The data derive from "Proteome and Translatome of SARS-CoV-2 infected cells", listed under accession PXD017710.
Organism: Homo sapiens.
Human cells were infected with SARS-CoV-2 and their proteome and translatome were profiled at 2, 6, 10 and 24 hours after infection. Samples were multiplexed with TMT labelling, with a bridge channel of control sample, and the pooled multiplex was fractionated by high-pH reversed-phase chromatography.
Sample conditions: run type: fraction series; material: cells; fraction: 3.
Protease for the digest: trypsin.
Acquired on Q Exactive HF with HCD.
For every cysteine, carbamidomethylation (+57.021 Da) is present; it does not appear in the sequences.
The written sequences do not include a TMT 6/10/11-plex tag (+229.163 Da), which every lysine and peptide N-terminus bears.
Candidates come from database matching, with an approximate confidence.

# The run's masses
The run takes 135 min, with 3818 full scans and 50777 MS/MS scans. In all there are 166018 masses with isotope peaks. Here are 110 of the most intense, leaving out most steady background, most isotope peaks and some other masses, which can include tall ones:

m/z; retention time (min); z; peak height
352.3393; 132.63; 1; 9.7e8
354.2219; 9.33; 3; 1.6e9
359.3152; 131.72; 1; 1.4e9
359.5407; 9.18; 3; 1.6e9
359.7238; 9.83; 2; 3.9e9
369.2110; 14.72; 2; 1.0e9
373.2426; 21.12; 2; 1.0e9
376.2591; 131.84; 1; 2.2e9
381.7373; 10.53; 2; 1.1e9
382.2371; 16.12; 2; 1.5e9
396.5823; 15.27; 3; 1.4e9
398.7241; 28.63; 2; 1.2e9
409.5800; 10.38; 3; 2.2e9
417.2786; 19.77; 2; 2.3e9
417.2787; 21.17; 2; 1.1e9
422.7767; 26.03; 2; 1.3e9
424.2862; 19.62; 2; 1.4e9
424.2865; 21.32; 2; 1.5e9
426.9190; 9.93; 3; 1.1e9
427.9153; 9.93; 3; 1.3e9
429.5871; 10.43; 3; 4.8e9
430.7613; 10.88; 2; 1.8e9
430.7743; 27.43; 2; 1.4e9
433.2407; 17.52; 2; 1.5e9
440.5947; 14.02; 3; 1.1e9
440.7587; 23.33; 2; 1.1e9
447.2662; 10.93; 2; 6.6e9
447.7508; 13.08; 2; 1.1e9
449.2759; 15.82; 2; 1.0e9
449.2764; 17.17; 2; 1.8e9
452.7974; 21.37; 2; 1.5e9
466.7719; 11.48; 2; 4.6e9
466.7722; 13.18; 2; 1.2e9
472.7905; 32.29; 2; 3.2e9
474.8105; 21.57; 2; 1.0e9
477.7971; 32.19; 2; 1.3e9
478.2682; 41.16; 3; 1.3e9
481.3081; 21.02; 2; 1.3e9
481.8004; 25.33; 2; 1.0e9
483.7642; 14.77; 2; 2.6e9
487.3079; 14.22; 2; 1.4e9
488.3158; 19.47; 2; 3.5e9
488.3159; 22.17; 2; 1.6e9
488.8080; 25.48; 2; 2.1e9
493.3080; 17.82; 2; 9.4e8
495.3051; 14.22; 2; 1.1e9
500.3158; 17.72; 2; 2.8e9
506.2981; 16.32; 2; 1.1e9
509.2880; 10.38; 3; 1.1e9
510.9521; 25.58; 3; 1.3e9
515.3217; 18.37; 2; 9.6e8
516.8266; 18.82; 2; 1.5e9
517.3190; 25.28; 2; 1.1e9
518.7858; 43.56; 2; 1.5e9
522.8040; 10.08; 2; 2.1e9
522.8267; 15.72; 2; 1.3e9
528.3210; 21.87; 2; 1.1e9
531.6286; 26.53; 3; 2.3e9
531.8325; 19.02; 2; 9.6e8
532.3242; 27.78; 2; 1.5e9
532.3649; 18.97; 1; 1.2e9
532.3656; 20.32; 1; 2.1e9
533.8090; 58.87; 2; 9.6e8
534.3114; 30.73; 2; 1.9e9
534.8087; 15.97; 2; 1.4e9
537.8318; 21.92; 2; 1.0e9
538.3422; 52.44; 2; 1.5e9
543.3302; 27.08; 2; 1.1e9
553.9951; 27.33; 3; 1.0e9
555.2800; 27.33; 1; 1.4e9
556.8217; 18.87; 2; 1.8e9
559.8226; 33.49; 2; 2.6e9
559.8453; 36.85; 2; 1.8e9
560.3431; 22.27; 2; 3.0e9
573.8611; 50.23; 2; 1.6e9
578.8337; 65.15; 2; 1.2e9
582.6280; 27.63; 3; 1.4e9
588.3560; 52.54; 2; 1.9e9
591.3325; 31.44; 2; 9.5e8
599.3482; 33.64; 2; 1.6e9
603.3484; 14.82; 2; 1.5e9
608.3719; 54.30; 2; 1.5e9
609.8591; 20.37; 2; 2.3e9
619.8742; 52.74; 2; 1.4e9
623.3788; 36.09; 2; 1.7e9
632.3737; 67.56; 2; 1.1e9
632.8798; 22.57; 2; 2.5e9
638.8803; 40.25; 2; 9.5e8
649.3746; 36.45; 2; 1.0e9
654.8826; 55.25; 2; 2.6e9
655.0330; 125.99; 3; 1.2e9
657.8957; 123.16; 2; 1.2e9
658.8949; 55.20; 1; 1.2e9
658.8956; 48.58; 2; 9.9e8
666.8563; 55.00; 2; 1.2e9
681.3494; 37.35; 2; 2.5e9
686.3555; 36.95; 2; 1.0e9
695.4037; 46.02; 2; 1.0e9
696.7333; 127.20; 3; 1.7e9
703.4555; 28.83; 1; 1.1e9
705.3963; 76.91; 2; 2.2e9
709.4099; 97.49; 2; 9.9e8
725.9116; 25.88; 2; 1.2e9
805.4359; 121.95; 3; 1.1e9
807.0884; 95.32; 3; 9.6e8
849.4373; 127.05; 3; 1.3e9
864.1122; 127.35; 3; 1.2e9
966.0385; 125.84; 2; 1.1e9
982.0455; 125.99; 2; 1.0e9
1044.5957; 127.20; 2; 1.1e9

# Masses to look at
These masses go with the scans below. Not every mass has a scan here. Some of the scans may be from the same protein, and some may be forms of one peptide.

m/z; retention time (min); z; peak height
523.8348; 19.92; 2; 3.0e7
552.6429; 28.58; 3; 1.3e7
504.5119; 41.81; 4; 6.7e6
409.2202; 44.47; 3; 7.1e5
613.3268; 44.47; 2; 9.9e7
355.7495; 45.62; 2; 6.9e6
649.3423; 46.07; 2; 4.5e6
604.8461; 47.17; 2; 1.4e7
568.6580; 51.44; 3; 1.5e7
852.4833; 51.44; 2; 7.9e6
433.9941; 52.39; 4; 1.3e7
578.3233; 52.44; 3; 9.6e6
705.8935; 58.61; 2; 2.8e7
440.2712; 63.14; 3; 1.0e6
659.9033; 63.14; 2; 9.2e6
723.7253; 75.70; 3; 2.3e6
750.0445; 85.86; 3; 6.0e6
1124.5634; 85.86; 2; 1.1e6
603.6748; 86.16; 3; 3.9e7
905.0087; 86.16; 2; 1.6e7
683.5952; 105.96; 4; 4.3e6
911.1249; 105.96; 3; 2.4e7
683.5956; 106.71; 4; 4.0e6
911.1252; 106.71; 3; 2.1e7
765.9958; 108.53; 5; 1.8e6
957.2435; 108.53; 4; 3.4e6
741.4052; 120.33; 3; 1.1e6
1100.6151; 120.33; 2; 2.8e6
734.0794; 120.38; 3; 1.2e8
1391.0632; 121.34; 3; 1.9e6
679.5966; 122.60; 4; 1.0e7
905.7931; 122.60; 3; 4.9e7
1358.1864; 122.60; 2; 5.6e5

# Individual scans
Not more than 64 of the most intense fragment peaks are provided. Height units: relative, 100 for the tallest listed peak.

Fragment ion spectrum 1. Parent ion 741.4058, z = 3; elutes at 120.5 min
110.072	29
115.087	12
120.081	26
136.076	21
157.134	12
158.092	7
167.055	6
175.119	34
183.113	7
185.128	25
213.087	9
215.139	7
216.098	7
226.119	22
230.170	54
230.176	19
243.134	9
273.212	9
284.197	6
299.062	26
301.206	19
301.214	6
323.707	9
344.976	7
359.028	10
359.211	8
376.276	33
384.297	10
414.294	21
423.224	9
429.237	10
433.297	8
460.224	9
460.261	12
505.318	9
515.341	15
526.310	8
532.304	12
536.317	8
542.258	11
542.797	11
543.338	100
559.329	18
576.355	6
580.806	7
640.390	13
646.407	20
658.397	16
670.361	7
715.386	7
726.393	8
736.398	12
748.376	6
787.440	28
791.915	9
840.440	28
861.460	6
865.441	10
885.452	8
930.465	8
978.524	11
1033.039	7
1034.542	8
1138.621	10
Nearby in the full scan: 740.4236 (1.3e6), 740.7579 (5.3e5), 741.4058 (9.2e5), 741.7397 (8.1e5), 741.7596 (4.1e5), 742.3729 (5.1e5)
Possible sequences: {"AIEPPPLDAVIEAEHTLR with a sodium ion in place of a proton (+21.982 Da); the site is not settled": "40%"}
From: ATP-dependent RNA helicase A (DHX9, Q08211), if the peptide is right
Annotation:
* 175.119 = y1
* 526.310 = y4
* 726.393 = y6
* 1138.621 = y10
* 791.915 = y14^2
* 840.440 = y15^2
* 301.206 = b1
* 414.294 = b2
* 543.338 = b3
* 640.390 = b4
* 158.092 = y1-17
* 273.212 = a1
* 515.341 = a3
* 284.197 = int(AVI)
* 542.258 = int(PPPLD(na))
* 110.072 = imm. H
* 230.170 = whole tag

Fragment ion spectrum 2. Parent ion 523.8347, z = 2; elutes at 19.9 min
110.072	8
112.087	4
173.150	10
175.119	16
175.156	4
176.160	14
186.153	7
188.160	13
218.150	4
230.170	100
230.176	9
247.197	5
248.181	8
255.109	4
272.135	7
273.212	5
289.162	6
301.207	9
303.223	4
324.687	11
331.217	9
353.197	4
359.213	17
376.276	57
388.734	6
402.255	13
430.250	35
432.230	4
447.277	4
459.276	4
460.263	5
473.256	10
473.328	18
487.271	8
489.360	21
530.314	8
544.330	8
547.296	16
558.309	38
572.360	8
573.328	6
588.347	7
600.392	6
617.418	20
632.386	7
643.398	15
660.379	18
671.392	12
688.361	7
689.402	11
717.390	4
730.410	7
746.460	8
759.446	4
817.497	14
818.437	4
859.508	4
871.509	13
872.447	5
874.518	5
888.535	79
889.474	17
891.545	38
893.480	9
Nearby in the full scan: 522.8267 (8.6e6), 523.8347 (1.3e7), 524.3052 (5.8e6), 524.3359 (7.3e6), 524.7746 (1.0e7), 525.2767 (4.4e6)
Possible sequences: no peptide assigned

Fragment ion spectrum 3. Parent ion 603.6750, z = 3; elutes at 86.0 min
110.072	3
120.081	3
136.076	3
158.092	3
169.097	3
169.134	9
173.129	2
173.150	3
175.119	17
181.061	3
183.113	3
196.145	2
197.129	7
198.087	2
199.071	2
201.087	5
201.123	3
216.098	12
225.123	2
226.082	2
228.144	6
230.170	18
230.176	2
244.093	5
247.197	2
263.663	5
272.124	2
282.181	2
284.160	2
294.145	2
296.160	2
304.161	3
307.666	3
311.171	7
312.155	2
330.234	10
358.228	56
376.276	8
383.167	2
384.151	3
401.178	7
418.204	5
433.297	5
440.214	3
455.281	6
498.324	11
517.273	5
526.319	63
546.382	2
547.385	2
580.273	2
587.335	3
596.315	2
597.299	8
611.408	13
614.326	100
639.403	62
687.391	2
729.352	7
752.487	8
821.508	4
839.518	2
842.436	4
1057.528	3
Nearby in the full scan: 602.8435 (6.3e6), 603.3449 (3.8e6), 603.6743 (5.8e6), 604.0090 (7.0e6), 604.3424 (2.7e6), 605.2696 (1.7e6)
Possible sequences: {"QPAIISQLDPVNER": "99%"}
From: ATP-dependent RNA helicase A (DHX9, Q08211)
Annotation:
* 175.119 = y1
* 304.161 = y2
* 418.204 = y3
* 517.273 = y4
* 614.326 = y5
* 307.666 = y5^2
* 729.352 = y6
* 842.436 = y7
* 1057.528 = y9
* 358.228 = b1
* 455.281 = b2
* 526.319 = b3
* 639.403 = b4
* 752.487 = b5
* 839.518 = b6
* 158.092 = y1-17
* 401.178 = y3-17
* 596.315 = y5-18
* 597.299 = y5-17
* 821.508 = b6-18
* 330.234 = a1
* 498.324 = a3
* 611.408 = a4
* 169.097 = int(PA)
* 169.134 = int(PV-28)
* 173.129 = int(IS-28)
* 183.113 = int(IS-18)
* 197.129 = int(PV)
* 198.087 = int(SQ-18)
* 201.123 = int(IS)
* 216.098 = int(SQ)
* 226.082 = int(NE-18)
* 244.093 = int(NE)
* 282.181 = int(PAI)
* 311.171 = int(PVN)
* 312.155 = int(DPV)
* 440.214 = int(PVNE)
* 230.170 = whole tag

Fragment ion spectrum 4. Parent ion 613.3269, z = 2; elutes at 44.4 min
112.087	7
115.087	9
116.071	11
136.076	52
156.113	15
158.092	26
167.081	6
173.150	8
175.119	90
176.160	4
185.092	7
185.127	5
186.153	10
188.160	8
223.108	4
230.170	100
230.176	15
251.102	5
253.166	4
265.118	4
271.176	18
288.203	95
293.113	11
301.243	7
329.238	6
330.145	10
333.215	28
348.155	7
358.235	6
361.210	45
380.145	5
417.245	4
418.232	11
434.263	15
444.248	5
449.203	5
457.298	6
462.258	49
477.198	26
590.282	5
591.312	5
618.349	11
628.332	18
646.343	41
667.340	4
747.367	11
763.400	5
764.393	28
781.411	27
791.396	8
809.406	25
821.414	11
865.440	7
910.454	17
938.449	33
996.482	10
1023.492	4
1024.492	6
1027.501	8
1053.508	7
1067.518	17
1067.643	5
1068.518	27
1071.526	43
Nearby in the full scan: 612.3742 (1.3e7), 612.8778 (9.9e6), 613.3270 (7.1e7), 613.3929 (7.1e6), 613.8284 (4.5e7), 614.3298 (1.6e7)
Possible sequences: {"MTPSYEIR": "99%"}
From: ATP-dependent RNA helicase A (DHX9, Q08211)
Annotation:
* 175.119 = y1
* 288.203 = y2
* 417.245 = y3
* 667.340 = y5
* 764.393 = y6
* 865.440 = y7
* 361.210 = b1
* 462.258 = b2
* 646.343 = b4
* 809.406 = b5
* 938.449 = b6
* 158.092 = y1-17
* 271.176 = y2-17
* 747.367 = y6-17
* 444.248 = b2-18
* 628.332 = b4-18
* 791.396 = b5-18
* 333.215 = a1
* 434.263 = a2
* 618.349 = a4
* 781.411 = a5
* 910.454 = a6
* 167.081 = int(PS-18)
* 185.092 = int(PS)
* 223.108 = int(SY-28)
* 251.102 = int(SY)
* 265.118 = int(YE-28)
* 293.113 = int(YE)
* 330.145 = int(PSY-18)
* 348.155 = int(PSY)
* 380.145 = int(SYE)
* 449.203 = int(TPSY)
* 477.198 = int(PSYE)
* 590.282 = int(PSYEI)
* 112.087 = imm. R-17
* 136.076 = imm. Y
* 230.170 = whole tag

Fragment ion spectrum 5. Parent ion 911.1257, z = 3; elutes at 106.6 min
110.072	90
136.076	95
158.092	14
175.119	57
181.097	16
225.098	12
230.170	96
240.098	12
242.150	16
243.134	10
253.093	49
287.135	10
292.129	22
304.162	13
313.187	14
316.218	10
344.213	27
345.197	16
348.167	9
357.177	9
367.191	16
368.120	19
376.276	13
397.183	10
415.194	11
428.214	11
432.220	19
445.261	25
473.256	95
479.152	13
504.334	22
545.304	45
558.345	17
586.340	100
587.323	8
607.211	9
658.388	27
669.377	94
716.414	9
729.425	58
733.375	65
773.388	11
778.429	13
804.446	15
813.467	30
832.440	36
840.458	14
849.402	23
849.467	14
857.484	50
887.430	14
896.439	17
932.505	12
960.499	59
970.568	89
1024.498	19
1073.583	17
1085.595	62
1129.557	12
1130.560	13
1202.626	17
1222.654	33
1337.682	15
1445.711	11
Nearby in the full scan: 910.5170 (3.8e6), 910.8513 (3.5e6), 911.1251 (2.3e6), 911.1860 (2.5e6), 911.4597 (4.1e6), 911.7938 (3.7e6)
Possible sequences: {"NELM(ox)YQLEQDHDLQAILQER": "99%"}
From: ATP-dependent RNA helicase A (DHX9, Q08211)
Annotation:
* 175.119 = y1
* 304.162 = y2
* 432.220 = y3
* 545.304 = y4
* 658.388 = y5
* 729.425 = y6
* 857.484 = y7
* 970.568 = y8
* 1085.595 = y9
* 1222.654 = y10
* 1337.682 = y11
* 344.213 = b1
* 473.256 = b2
* 586.340 = b3
* 733.375 = b4
* 896.439 = b5
* 1024.498 = b6
* 158.092 = y1-17
* 287.135 = y2-17
* 415.194 = y3-17
* 840.458 = y7-17
* 669.377 = b4-64
* 832.440 = b5-64
* 960.499 = b6-64
* 1073.583 = b7-64
* 1202.626 = b8-64
* 1445.711 = b10-64
* 316.218 = a1
* 445.261 = a2
* 558.345 = a3
* 225.098 = int(DH-28)
* 242.150 = int(QL)
* 243.134 = int(EL)
* 253.093 = int(DH)
* 292.129 = int(YQ)
* 313.187 = int(LQA)
* 357.177 = int(DLQ)
* 368.120 = int(DHD)
* 428.214 = int(DLQA)
* 110.072 = imm. H
* 136.076 = imm. Y
* 230.170 = whole tag
Further peaks fit a co-eluting peptide: DLEGENIEIVFAKPPDQK (3+, m/z 910.52): y1 376.276, y2 504.334, b3 587.323, y4 716.414, b5 773.388, y5 813.467, b6 887.430, b8 1129.557

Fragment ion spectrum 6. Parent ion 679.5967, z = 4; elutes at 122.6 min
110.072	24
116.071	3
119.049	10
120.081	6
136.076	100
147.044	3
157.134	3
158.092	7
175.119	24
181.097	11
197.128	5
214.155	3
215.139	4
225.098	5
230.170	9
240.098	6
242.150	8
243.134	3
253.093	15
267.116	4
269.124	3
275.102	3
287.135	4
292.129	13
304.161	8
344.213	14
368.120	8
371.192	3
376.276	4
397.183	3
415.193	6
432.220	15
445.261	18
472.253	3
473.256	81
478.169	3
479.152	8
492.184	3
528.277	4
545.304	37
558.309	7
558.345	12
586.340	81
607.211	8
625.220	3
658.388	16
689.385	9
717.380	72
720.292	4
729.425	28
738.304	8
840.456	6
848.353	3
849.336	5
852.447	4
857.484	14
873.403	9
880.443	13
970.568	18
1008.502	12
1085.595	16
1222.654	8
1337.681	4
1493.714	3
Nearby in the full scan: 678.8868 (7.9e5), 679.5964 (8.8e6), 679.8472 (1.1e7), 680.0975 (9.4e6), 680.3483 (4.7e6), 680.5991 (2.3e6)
Relative to scan 5, this peptide measures about 16.00 Da lighter. Recurring here: scan 5's y4, y5, y6, y7, y8, y9, y10 and y11. Shifted by that mass: scan 5's b4 to 717.380, b5 to 880.443, b6 to 1008.502.
Possible sequences: {"NELMYQLEQDHDLQAILQER": "99%"}
From: ATP-dependent RNA helicase A (DHX9, Q08211)
Annotation:
* 175.119 = y1
* 304.161 = y2
* 432.220 = y3
* 545.304 = y4
* 658.388 = y5
* 729.425 = y6
* 857.484 = y7
* 970.568 = y8
* 1085.595 = y9
* 1222.654 = y10
* 1337.681 = y11
* 344.213 = b1
* 473.256 = b2
* 586.340 = b3
* 717.380 = b4
* 880.443 = b5
* 1008.502 = b6
* 1493.714 = b10
* 873.403 = b12^2
* 158.092 = y1-17
* 287.135 = y2-17
* 415.193 = y3-17
* 528.277 = y4-17
* 840.456 = y7-17
* 445.261 = a2
* 558.345 = a3
* 689.385 = a4
* 852.447 = a5
* 214.155 = int(QL-28)
* 215.139 = int(EL-28)
* 225.098 = int(DH-28)
* 242.150 = int(QL)
* 243.134 = int(EL)
* 253.093 = int(DH)
* 292.129 = int(YQ)
* 368.120 = int(DHD)
* 371.192 = int(QLE)
* 110.072 = imm. H
* 136.076 = imm. Y
* 230.170 = whole tag

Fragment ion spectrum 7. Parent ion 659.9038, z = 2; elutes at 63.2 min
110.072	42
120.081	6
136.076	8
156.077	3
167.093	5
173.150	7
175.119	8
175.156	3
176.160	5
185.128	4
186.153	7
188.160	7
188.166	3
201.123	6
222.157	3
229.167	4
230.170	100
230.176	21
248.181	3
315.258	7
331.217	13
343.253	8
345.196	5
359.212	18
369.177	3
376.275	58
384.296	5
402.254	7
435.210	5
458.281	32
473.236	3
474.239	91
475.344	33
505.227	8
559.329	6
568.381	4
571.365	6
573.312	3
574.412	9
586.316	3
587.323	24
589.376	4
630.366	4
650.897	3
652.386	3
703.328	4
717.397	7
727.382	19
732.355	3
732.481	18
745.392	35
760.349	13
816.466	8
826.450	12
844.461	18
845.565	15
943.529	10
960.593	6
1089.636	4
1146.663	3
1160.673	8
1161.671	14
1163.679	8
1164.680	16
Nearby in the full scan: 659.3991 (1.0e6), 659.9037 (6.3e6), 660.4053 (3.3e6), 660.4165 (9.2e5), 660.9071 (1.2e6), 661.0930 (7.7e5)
Possible sequences: {"EDIASVVK": "99%"}
From: Dihydroorotate dehydrogenase (quinone), mitochondrial (DHODH, Q02127)
Annotation:
* 376.275 = y1
* 475.344 = y2
* 574.412 = y3
* 732.481 = y5
* 845.565 = y6
* 960.593 = y7
* 359.212 = b1
* 474.239 = b2
* 587.323 = b3
* 745.392 = b5
* 844.461 = b6
* 943.529 = b7
* 727.382 = b5-18
* 826.450 = b6-18
* 331.217 = a1
* 559.329 = a3
* 717.397 = a5
* 816.466 = a6
* 650.897 = parent-18^2
* 185.128 = int(IA)
* 230.170 = whole tag

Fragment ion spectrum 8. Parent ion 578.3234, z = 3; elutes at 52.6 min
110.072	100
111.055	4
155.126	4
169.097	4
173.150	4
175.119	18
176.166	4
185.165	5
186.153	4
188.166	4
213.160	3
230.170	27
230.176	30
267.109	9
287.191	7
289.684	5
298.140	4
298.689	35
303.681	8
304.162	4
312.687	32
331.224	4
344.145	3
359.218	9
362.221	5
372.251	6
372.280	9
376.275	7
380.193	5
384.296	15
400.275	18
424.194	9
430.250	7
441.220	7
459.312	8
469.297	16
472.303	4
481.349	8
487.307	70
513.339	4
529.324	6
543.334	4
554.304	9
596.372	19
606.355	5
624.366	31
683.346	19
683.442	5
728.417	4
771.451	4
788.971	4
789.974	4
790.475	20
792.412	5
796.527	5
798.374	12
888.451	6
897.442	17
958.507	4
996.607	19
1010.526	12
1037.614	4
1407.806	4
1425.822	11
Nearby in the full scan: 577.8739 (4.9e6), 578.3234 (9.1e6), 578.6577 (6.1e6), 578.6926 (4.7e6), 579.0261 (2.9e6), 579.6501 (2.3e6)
Possible sequences: {"GISHVIVDEIHER": "99%"}
From: ATP-dependent RNA helicase A (DHX9, Q08211)
Annotation:
* 175.119 = y1
* 304.162 = y2
* 441.220 = y3
* 554.304 = y4
* 683.346 = y5
* 798.374 = y6
* 897.442 = y7
* 1010.526 = y8
* 287.191 = b1
* 400.275 = b2
* 487.307 = b3
* 624.366 = b4
* 312.687 = b4^2
* 362.221 = b5^2
* 424.194 = y3-17
* 469.297 = b3-18
* 606.355 = b4-18
* 303.681 = b4-18^2
* 372.280 = a2
* 459.312 = a3
* 596.372 = a4
* 185.165 = int(VI-28)
* 213.160 = int(VI)
* 267.109 = int(HE)
* 344.145 = int(VDE)
* 380.193 = int(EIH)
* 110.072 = imm. H
* 230.170 = whole tag

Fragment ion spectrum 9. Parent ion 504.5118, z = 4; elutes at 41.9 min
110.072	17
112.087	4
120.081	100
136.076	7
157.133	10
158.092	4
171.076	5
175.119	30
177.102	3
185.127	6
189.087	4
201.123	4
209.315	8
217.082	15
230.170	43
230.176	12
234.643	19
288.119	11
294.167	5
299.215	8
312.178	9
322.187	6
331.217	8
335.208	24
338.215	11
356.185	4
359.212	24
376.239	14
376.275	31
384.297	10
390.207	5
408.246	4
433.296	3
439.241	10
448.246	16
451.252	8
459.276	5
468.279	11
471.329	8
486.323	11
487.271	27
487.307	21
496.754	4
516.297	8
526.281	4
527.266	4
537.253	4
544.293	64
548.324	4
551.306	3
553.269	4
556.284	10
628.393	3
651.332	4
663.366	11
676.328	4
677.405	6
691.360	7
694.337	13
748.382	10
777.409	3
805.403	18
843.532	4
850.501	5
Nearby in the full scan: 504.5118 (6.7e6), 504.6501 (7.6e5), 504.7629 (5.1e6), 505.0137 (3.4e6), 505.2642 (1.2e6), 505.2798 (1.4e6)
Possible sequences: {"EQGFGGVTDAIGADHRR": "99%"}
From: Dihydroorotate dehydrogenase (quinone), mitochondrial (DHODH, Q02127)
Annotation:
* 175.119 = y1
* 331.217 = y2
* 468.279 = y3
* 234.643 = y3^2
* 356.185 = y6^2
* 448.246 = y8^2
* 556.284 = y10^2
* 359.212 = b1
* 487.271 = b2
* 544.293 = b3
* 691.360 = b4
* 748.382 = b5
* 805.403 = b6
* 158.092 = y1-17
* 451.252 = y3-17
* 694.337 = y6-17
* 439.241 = y8-18^2
* 496.754 = y9-18^2
* 526.281 = b3-18
* 527.266 = b3-17
* 459.276 = a2
* 516.297 = a3
* 663.366 = a4
* 777.409 = a6
* 157.133 = int(AI-28)
* 185.127 = int(AI)
* 189.087 = int(TD-28)
* 201.123 = int(VT)
* 217.082 = int(TD)
* 288.119 = int(TDA)
* 294.167 = int(HR)
* 110.072 = imm. H
* 112.087 = imm. R-17
* 120.081 = imm. F
* 230.170 = whole tag

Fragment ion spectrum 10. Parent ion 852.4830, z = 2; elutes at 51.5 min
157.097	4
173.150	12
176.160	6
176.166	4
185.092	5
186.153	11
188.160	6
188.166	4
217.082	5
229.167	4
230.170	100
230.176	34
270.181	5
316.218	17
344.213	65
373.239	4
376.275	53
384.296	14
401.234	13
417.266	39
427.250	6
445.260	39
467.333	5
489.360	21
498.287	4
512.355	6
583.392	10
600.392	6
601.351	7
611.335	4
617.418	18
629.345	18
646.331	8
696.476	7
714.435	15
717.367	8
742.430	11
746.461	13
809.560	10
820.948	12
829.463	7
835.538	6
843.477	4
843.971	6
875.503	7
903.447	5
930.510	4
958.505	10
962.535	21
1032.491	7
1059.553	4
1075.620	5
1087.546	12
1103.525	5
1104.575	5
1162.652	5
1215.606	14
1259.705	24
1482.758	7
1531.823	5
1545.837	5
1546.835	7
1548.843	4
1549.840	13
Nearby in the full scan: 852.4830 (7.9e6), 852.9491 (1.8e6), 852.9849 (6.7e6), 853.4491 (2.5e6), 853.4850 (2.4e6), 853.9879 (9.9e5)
Possible sequences: {"NTPSISEEQIK": "99%"}
From: Phosphorylated adapter RNA export protein (PHAX, Q9H814)
Annotation:
* 376.275 = y1
* 489.360 = y2
* 617.418 = y3
* 746.461 = y4
* 875.503 = y5
* 962.535 = y6
* 1075.620 = y7
* 1162.652 = y8
* 1259.705 = y9
* 344.213 = b1
* 445.260 = b2
* 629.345 = b4
* 742.430 = b5
* 829.463 = b6
* 958.505 = b7
* 1087.546 = b8
* 1215.606 = b9
* 600.392 = y3-17
* 427.250 = b2-18
* 611.335 = b4-18
* 316.218 = a1
* 417.266 = a2
* 601.351 = a4
* 714.435 = a5
* 930.510 = a7
* 1059.553 = a8
* 843.477 = parent-18^2
* 843.971 = parent-17^2
* 157.097 = int(PS-28)
* 185.092 = int(PS)
* 217.082 = int(SE)
* 230.170 = whole tag

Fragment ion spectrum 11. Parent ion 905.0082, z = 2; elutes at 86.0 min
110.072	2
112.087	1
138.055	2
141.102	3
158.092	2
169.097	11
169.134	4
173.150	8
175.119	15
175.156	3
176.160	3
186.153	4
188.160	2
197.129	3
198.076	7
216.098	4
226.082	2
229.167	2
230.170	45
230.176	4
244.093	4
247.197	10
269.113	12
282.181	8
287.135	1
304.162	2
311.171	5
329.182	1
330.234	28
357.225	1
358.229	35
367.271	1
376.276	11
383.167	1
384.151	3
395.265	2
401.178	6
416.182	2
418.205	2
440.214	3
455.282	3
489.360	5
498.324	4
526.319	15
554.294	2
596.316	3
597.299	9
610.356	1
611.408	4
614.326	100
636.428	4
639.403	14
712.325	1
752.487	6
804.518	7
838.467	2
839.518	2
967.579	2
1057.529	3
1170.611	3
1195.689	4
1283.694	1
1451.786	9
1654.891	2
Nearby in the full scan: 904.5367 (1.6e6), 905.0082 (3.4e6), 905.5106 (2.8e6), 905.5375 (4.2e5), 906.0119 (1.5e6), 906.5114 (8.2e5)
The same neutral mass as scan 3, at another charge and at about the same time. The peaks in common include that scan's b4, b5, b6, y1, y2, y3, y5 and y9.
Possible sequences: {"QPAIISQLDPVNER": "99%"}
From: ATP-dependent RNA helicase A (DHX9, Q08211)
Annotation:
* 175.119 = y1
* 304.162 = y2
* 418.205 = y3
* 614.326 = y5
* 1057.529 = y9
* 1170.611 = y10
* 1283.694 = y11
* 1451.786 = y13
* 358.229 = b1
* 455.282 = b2
* 526.319 = b3
* 639.403 = b4
* 752.487 = b5
* 839.518 = b6
* 967.579 = b7
* 1195.689 = b9
* 158.092 = y1-17
* 287.135 = y2-17
* 401.178 = y3-17
* 596.316 = y5-18
* 597.299 = y5-17
* 712.325 = y6-17
* 330.234 = a1
* 498.324 = a3
* 611.408 = a4
* 141.102 = int(PA-28)
* 169.097 = int(PA)
* 169.134 = int(PV-28)
* 197.129 = int(PV)
* 216.098 = int(SQ)
* 226.082 = int(NE-18)
* 244.093 = int(NE)
* 282.181 = int(PAI)
* 311.171 = int(PVN)
* 329.182 = int(ISQ)
* 395.265 = int(PAII)
* 440.214 = int(PVNE)
* 610.356 = int(PAIISQ)
* 112.087 = imm. R-17
* 230.170 = whole tag

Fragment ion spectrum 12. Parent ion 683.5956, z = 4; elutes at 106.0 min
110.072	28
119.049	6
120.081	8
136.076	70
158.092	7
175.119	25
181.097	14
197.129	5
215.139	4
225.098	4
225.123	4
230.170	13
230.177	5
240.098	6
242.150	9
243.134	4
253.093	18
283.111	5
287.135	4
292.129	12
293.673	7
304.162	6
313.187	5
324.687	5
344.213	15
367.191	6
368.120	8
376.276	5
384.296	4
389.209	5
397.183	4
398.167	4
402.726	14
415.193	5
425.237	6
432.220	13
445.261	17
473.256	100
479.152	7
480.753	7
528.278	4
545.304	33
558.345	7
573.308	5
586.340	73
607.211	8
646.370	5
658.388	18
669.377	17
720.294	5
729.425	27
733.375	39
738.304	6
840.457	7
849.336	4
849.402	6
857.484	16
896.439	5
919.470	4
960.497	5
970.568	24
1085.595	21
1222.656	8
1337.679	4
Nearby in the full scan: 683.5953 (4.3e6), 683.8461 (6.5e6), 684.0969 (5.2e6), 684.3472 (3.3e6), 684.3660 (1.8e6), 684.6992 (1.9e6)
The same neutral mass as scan 5, at another charge. Shared peaks include that scan's y4, y5, y6, y7, y8, y9, y10 and y11.
Possible sequences: {"NELM(ox)YQLEQDHDLQAILQER": "99%"}
From: ATP-dependent RNA helicase A (DHX9, Q08211)
Annotation:
* 175.119 = y1
* 304.162 = y2
* 432.220 = y3
* 545.304 = y4
* 658.388 = y5
* 729.425 = y6
* 857.484 = y7
* 970.568 = y8
* 1085.595 = y9
* 1222.656 = y10
* 1337.679 = y11
* 344.213 = b1
* 473.256 = b2
* 586.340 = b3
* 733.375 = b4
* 896.439 = b5
* 158.092 = y1-17
* 287.135 = y2-17
* 415.193 = y3-17
* 528.278 = y4-17
* 840.457 = y7-17
* 669.377 = b4-64
* 960.497 = b6-64
* 445.261 = a2
* 558.345 = a3
* 215.139 = int(EL-28)
* 225.098 = int(DH-28)
* 225.123 = int(EL-18)
* 242.150 = int(QL)
* 243.134 = int(EL)
* 253.093 = int(DH)
* 292.129 = int(YQ)
* 313.187 = int(LQA)
* 368.120 = int(DHD)
* 110.072 = imm. H
* 136.076 = imm. Y
* 230.170 = whole tag

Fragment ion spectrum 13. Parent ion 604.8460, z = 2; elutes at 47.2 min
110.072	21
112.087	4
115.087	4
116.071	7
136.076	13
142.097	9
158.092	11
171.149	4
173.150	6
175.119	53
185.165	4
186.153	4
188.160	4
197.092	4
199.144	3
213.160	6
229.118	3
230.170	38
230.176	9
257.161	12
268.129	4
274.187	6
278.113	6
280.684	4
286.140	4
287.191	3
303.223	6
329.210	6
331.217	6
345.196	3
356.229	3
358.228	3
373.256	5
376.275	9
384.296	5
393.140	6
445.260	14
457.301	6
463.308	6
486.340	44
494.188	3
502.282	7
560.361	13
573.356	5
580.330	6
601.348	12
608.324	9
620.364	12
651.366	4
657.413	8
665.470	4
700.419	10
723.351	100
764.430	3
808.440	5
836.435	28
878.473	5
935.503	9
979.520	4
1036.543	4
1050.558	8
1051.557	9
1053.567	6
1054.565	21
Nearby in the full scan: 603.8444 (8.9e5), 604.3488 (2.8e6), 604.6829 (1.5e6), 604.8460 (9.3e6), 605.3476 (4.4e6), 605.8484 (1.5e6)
Possible sequences: {"TNYDIVVR": "99%"}
From: Pumilio homolog 3 (PUM3, Q15397)
Annotation:
* 175.119 = y1
* 274.187 = y2
* 373.256 = y3
* 486.340 = y4
* 764.430 = y6
* 878.473 = y7
* 331.217 = b1
* 445.260 = b2
* 608.324 = b3
* 723.351 = b4
* 836.435 = b5
* 935.503 = b6
* 158.092 = y1-17
* 257.161 = y2-17
* 356.229 = y3-17
* 303.223 = a1
* 580.330 = a3
* 808.440 = a5
* 171.149 = int(VV-28)
* 185.165 = int(IV-28)
* 199.144 = int(VV)
* 213.160 = int(IV)
* 229.118 = int(DI)
* 278.113 = int(NY)
* 393.140 = int(NYD)
* 112.087 = imm. R-17
* 136.076 = imm. Y
* 230.170 = whole tag

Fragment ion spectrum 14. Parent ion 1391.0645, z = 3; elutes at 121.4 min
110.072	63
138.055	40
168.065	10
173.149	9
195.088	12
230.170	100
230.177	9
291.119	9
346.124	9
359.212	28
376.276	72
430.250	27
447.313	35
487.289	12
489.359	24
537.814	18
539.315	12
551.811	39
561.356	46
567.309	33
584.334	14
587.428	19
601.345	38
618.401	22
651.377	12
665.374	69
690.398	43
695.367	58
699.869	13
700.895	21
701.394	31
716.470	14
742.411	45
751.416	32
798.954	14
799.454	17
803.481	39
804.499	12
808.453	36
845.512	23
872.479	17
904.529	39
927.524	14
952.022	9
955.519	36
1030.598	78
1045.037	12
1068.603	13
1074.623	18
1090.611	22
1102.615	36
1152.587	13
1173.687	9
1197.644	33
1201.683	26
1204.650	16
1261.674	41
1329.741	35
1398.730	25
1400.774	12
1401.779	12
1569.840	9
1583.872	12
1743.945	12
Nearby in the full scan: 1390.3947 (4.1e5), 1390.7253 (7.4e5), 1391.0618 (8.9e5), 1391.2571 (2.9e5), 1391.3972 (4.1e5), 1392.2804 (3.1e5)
Possible sequences: {"KEEQEVQATLESEEVDLNAGLHGNWTLENAK with an M+2 precursor": "99%"}
From: ATP-dependent RNA helicase A (DHX9, Q08211)
Annotation:
* 376.276 = y1
* 447.313 = y2
* 561.356 = y3
* 690.398 = y4
* 803.481 = y5
* 904.529 = y6
* 1090.611 = y7
* 1204.650 = y8
* 1261.674 = y9
* 1398.730 = y10
* 699.869 = y10^2
* 587.428 = b1
* 716.470 = b2
* 845.512 = b3
* 487.289 = b4^2
* 1102.615 = b5
* 551.811 = b5^2
* 1201.683 = b6
* 601.345 = b6^2
* 1329.741 = b7
* 665.374 = b7^2
* 1400.774 = b8
* 700.895 = b8^2
* 751.416 = b9^2
* 1743.945 = b11
* 872.479 = b11^2
* 1045.037 = b14^2
* 742.411 = b9-18^2
* 798.954 = b10-18^2
* 1074.623 = a5
* 1173.687 = a6
* 195.088 = int(HG)
* 346.124 = int(ESE)
* 110.072 = imm. H
* 230.170 = whole tag
* 701.394 = b8^2 13C
* 799.454 = b10-18^2 13C
* 1401.779 = b8 13C

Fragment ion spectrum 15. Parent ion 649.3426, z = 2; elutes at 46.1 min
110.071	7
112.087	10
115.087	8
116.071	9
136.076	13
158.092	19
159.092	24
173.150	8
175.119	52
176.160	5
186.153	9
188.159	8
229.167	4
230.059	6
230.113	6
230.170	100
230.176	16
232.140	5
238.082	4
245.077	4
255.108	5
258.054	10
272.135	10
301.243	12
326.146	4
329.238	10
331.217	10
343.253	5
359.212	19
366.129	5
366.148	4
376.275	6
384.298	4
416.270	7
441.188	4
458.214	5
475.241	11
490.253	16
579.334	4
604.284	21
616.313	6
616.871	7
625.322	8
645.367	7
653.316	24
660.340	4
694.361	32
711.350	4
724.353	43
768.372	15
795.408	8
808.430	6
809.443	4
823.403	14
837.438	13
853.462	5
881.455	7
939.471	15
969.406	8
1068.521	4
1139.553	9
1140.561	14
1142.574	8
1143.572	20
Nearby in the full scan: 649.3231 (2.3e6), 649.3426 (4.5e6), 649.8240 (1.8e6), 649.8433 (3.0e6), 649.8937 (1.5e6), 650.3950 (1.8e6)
Possible sequences: {"EMYALTQGR": "99%"}
From: Dihydroorotate dehydrogenase (quinone), mitochondrial (DHODH, Q02127)
Annotation:
* 175.119 = y1
* 232.140 = y2
* 645.367 = y6
* 808.430 = y7
* 939.471 = y8
* 359.212 = b1
* 490.253 = b2
* 653.316 = b3
* 724.353 = b4
* 837.438 = b5
* 158.092 = y1-17
* 331.217 = a1
* 625.322 = a3
* 809.443 = a5
* 366.148 = int(MYA)
* 112.087 = imm. R-17
* 136.076 = imm. Y
* 230.170 = whole tag
Further peaks fit a co-eluting peptide: VSYDEWNR (2+, m/z 649.32): b2 416.270, y3 475.241, b3 579.334, y4 604.284, b4 694.361, b5 823.403, y7 969.406

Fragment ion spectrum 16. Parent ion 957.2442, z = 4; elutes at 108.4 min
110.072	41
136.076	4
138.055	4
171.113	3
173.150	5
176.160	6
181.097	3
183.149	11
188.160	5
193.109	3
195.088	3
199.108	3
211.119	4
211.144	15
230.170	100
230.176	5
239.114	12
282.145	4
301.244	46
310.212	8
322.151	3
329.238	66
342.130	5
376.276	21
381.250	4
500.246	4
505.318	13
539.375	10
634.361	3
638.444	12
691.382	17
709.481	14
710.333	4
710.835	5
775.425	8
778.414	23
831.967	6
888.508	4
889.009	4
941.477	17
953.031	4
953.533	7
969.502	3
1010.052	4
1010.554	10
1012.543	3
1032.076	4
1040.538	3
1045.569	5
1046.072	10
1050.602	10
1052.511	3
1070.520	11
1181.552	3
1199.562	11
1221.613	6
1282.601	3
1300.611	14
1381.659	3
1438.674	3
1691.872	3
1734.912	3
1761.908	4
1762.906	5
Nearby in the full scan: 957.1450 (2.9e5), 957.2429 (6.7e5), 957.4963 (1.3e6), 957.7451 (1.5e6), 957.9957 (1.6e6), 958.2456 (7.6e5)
Possible sequences: {"VPLVAPEDLRDDIIENAPTTHTEEYSGEEK": "99%"}
From: Protein arginine N-methyltransferase 5 (PRMT5, O14744)
Annotation:
* 376.276 = y1
* 505.318 = y2
* 634.361 = y3
* 691.382 = y4
* 778.414 = y5
* 941.477 = y6
* 1070.520 = y7
* 1199.562 = y8
* 1300.611 = y9
* 329.238 = b1
* 539.375 = b3
* 638.444 = b4
* 709.481 = b5
* 1050.602 = b8
* 775.425 = b12^2
* 831.967 = b13^2
* 888.508 = b14^2
* 953.031 = b15^2
* 1010.052 = b16^2
* 1045.569 = b17^2
* 1052.511 = y7-18
* 1181.552 = y8-18
* 1282.601 = y9-18
* 710.333 = y10-18^2
* 301.244 = a1
* 171.113 = int(VA)
* 181.097 = int(PT-18)
* 183.149 = int(PL-28)
* 199.108 = int(PT)
* 211.119 = int(TH-28)
* 211.144 = int(PL)
* 239.114 = int(TH)
* 310.212 = int(PLV)
* 342.130 = int(PED)
* 381.250 = int(PLVA)
* 500.246 = int(DLRD)
* 110.072 = imm. H
* 136.076 = imm. Y
* 230.170 = whole tag
* 710.835 = y10-18^2 13C
* 889.009 = b14^2 13C
* 953.533 = b15^2 13C
* 1046.072 = b17^2 13C

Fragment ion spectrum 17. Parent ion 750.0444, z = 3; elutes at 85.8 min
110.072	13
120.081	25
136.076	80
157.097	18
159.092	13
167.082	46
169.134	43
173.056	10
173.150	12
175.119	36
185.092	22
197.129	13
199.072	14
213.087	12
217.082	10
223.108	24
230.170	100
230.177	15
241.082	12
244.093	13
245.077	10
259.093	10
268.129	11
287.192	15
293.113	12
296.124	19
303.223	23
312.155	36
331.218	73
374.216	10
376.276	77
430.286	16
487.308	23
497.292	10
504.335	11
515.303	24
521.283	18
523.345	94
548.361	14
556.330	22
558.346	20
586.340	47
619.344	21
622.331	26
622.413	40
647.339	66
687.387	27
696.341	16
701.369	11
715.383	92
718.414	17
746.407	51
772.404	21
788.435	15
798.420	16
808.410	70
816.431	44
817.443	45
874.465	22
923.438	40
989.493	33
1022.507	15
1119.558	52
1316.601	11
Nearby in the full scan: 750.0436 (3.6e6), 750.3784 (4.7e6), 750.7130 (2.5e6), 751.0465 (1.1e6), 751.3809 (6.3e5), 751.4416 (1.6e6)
Possible sequences: {"TPSAETPSEPVDWTFAQR": "99%"}
From: Kinesin-like protein KIF1B (KIF1B, O60333)
Annotation:
* 175.119 = y1
* 374.216 = y3
* 521.283 = y4
* 622.331 = y5
* 808.410 = y6
* 923.438 = y7
* 1022.507 = y8
* 1119.558 = y9
* 331.218 = b1
* 515.303 = b3
* 586.340 = b4
* 715.383 = b5
* 816.431 = b6
* 497.292 = b3-18
* 798.420 = b6-18
* 303.223 = a1
* 487.308 = a3
* 558.346 = a4
* 687.387 = a5
* 788.435 = a6
* 312.155 = int(PVD)
* 120.081 = imm. F
* 159.092 = imm. W
* 230.170 = whole tag

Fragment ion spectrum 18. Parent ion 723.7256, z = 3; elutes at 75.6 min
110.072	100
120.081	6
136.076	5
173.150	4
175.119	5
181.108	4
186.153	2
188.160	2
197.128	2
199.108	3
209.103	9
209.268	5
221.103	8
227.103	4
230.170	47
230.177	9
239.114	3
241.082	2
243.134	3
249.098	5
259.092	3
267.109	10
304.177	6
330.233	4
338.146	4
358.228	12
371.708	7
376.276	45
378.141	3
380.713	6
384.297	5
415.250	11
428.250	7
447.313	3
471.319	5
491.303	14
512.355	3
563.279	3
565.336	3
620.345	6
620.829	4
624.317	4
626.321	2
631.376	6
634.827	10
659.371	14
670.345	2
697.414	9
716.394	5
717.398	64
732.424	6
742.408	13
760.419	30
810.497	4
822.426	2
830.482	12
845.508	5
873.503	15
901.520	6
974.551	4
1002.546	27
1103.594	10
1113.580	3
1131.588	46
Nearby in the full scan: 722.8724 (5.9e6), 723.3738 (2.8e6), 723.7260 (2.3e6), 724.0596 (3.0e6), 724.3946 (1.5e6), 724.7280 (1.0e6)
Possible sequences: {"QGPFTLEEHALPEDK": "99%"}
From: Pseudouridylate synthase TRUB1 (TRUB1, Q8WWH5)
Annotation:
* 376.276 = y1
* 491.303 = y2
* 620.345 = y3
* 717.398 = y4
* 830.482 = y5
* 901.520 = y6
* 358.228 = b1
* 415.250 = b2
* 659.371 = b4
* 760.419 = b5
* 873.503 = b6
* 1002.546 = b7
* 1131.588 = b8
* 634.827 = b9^2
* 670.345 = b10^2
* 742.408 = b5-18
* 1113.580 = b8-18
* 330.233 = a1
* 631.376 = a4
* 732.424 = a5
* 845.508 = a6
* 974.551 = a7
* 1103.594 = a8
* 181.108 = int(HA-28)
* 199.108 = int(PE-28)
* 209.103 = int(HA)
* 227.103 = int(PE)
* 239.114 = int(EH-28)
* 241.082 = int(EE-18)
* 243.134 = int(LE)
* 249.098 = int(EH-18)
* 259.092 = int(EE)
* 267.109 = int(EH)
* 338.146 = int(EHA)
* 110.072 = imm. H
* 120.081 = imm. F
* 230.170 = whole tag

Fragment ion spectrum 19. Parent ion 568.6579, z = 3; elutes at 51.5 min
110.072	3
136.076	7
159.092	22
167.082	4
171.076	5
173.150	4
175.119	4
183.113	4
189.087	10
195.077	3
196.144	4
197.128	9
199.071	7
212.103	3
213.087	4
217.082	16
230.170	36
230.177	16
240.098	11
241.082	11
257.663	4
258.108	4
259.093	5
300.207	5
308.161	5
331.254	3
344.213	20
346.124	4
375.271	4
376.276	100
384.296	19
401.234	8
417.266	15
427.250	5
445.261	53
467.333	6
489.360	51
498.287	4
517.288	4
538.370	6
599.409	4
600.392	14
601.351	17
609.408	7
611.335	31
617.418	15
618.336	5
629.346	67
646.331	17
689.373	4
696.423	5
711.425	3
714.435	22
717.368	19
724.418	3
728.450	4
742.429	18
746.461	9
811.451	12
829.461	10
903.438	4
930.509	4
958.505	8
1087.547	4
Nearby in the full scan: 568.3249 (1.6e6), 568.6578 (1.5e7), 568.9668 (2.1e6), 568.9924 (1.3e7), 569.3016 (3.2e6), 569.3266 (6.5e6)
The same neutral mass as scan 10, in a different charge state and at about the same time. Shared peaks include that scan's b5, b6, b7, b8, y1, y2, y3 and y4.
Possible sequences: {"NTPSISEEQIK": "99%"}
From: Phosphorylated adapter RNA export protein (PHAX, Q9H814)
Annotation:
* 376.276 = y1
* 489.360 = y2
* 617.418 = y3
* 746.461 = y4
* 344.213 = b1
* 445.261 = b2
* 629.346 = b4
* 742.429 = b5
* 829.461 = b6
* 958.505 = b7
* 1087.547 = b8
* 599.409 = y3-18
* 600.392 = y3-17
* 728.450 = y4-18
* 427.250 = b2-18
* 611.335 = b4-18
* 724.418 = b5-18
* 811.451 = b6-18
* 417.266 = a2
* 601.351 = a4
* 714.435 = a5
* 930.509 = a7
* 189.087 = int(SE-28)
* 199.071 = int(SE-18)
* 217.082 = int(SE)
* 240.098 = int(EQ-18)
* 241.082 = int(EE-18)
* 258.108 = int(EQ)
* 259.093 = int(EE)
* 346.124 = int(SEE)
* 230.170 = whole tag

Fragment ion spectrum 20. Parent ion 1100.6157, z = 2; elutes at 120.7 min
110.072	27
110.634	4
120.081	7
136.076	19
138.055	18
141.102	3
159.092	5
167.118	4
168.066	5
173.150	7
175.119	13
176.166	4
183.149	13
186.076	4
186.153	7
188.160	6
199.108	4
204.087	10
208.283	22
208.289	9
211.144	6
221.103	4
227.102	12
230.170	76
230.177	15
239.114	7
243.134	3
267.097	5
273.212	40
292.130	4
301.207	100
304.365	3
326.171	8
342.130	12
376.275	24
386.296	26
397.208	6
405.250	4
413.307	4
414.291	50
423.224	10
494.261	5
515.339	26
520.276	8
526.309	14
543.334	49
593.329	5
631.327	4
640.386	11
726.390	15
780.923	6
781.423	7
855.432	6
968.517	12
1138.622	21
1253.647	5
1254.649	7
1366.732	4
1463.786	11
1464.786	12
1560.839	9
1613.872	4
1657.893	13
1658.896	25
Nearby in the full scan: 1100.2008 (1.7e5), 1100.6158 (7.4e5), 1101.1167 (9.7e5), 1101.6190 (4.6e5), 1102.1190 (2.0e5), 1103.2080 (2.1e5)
Possible sequences: {"AIEPPPLDAVIEAEHTLR": "99%"}
From: ATP-dependent RNA helicase A (DHX9, Q08211)
Annotation:
* 175.119 = y1
* 526.309 = y4
* 726.390 = y6
* 855.432 = y7
* 968.517 = y8
* 1138.622 = y10
* 1253.647 = y11
* 1366.732 = y12
* 1463.786 = y13
* 1560.839 = y14
* 780.923 = y14^2
* 1657.893 = y15
* 301.207 = b1
* 414.291 = b2
* 543.334 = b3
* 640.386 = b4
* 273.212 = a1
* 386.296 = a2
* 515.339 = a3
* 183.149 = int(PL-28)
* 199.108 = int(EP-28)
* 211.144 = int(PL)
* 221.103 = int(HT-18)
* 227.102 = int(EP)
* 239.114 = int(HT)
* 243.134 = int(IE)
* 326.171 = int(PLD)
* 397.208 = int(PLDA)
* 405.250 = int(PPPL)
* 423.224 = int(PPLD)
* 494.261 = int(PPLDA)
* 520.276 = int(PPPLD)
* 593.329 = int(PPLDAV)
* 110.072 = imm. H
* 230.170 = whole tag
* 781.423 = y14^2 13C
* 1254.649 = y11 13C
* 1464.786 = y13 13C
* 1658.896 = y15 13C

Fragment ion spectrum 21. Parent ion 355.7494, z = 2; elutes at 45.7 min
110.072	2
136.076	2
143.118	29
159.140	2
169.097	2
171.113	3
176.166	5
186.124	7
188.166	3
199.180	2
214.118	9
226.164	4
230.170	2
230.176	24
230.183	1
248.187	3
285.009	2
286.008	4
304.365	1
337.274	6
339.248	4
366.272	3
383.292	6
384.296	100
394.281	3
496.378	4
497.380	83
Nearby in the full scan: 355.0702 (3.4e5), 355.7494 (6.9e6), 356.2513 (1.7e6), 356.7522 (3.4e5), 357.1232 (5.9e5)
Possible sequences: not identified

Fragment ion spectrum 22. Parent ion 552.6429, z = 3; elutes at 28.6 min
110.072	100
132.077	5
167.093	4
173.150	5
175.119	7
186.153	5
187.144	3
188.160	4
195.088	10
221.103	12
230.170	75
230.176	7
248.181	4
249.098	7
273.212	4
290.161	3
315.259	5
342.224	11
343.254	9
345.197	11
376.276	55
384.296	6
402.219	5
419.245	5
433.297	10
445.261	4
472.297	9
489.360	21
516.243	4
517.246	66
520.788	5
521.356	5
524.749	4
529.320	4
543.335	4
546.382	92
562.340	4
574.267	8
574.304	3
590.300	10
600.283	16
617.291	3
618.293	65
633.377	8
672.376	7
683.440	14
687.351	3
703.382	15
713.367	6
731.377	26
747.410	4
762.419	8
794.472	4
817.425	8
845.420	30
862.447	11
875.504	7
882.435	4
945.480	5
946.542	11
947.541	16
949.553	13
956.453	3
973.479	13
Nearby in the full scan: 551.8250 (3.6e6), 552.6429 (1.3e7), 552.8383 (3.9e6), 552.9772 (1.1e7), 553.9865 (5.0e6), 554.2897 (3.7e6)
Possible sequences: {"DGDTLNQHGIK": "99%"}
From: Ubiquilin-4 (UBQLN4, Q9NRR5)
Annotation:
* 376.276 = y1
* 489.360 = y2
* 546.382 = y3
* 683.440 = y4
* 342.224 = y4^2
* 345.197 = b1
* 402.219 = b2
* 517.246 = b3
* 618.293 = b4
* 731.377 = b5
* 845.420 = b6
* 973.479 = b7
* 794.472 = y5-17
* 600.283 = b4-18
* 713.367 = b5-18
* 956.453 = b7-17
* 590.300 = a4
* 703.382 = a5
* 817.425 = a6
* 945.480 = a7
* 167.093 = int(HG-28)
* 195.088 = int(HG)
* 110.072 = imm. H
* 230.170 = whole tag

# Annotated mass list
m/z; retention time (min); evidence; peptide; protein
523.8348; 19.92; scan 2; not assigned; -
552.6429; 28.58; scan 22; DGDTLNQHGIK; UBQLN4
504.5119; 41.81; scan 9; EQGFGGVTDAIGADHRR; DHODH
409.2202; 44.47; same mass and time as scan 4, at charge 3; MTPSYEIR; DHX9
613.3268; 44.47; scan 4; MTPSYEIR; DHX9
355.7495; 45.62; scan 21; not assigned; -
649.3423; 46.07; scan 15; EMYALTQGR; DHODH
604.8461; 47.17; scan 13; TNYDIVVR; PUM3
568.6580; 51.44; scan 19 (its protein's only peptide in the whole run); NTPSISEEQIK; PHAX (rests on one peptide)
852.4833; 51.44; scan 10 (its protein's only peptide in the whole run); NTPSISEEQIK; PHAX (rests on one peptide)
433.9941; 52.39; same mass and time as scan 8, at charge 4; GISHVIVDEIHER; DHX9
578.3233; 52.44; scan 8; GISHVIVDEIHER; DHX9
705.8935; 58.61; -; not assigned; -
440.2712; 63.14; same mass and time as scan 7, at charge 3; EDIASVVK; DHODH
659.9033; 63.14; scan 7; EDIASVVK; DHODH
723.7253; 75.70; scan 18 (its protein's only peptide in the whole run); QGPFTLEEHALPEDK; TRUB1 (rests on one peptide)
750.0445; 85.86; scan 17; TPSAETPSEPVDWTFAQR; KIF1B
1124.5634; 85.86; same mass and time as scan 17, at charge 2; TPSAETPSEPVDWTFAQR; KIF1B
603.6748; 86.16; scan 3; QPAIISQLDPVNER; DHX9
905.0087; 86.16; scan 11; QPAIISQLDPVNER; DHX9
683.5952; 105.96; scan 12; NELM(ox)YQLEQDHDLQAILQER; DHX9
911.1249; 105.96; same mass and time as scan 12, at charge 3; NELM(ox)YQLEQDHDLQAILQER; DHX9
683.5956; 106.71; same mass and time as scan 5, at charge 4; NELM(ox)YQLEQDHDLQAILQER; DHX9
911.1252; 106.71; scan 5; NELM(ox)YQLEQDHDLQAILQER; DHX9
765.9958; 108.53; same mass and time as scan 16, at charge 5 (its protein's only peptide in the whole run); VPLVAPEDLRDDIIENAPTTHTEEYSGEEK; PRMT5 (rests on one peptide)
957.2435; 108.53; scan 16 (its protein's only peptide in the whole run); VPLVAPEDLRDDIIENAPTTHTEEYSGEEK; PRMT5 (rests on one peptide)
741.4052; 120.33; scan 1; AIEPPPLDAVIEAEHTLR with a sodium ion in place of a proton (+21.982 Da); the site is not settled (only a guess); DHX9, if the peptide is right
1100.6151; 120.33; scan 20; AIEPPPLDAVIEAEHTLR; DHX9
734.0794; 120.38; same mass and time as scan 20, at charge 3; AIEPPPLDAVIEAEHTLR; DHX9
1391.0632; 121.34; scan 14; KEEQEVQATLESEEVDLNAGLHGNWTLENAK with an M+2 precursor; DHX9
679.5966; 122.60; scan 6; NELMYQLEQDHDLQAILQER; DHX9
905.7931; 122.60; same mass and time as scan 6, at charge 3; NELMYQLEQDHDLQAILQER; DHX9
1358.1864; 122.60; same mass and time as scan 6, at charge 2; NELMYQLEQDHDLQAILQER; DHX9

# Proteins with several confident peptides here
- Scans 3, 4, 5, 6, 8, 11, 12, 14 and 20: 6 peptides of ATP-dependent RNA helicase A (DHX9, Q08211). These scans cover residues 17-24, 152-182, 366-385, 504-516, 820-837 and 1117-1130 of its 1270 residues. Scan 1 may belong here too.
- Scans 7, 9 and 15: 3 peptides of Dihydroorotate dehydrogenase (quinone), mitochondrial (DHODH, Q02127). These scans cover residues 265-272, 318-326 and 379-395 of its 395 residues.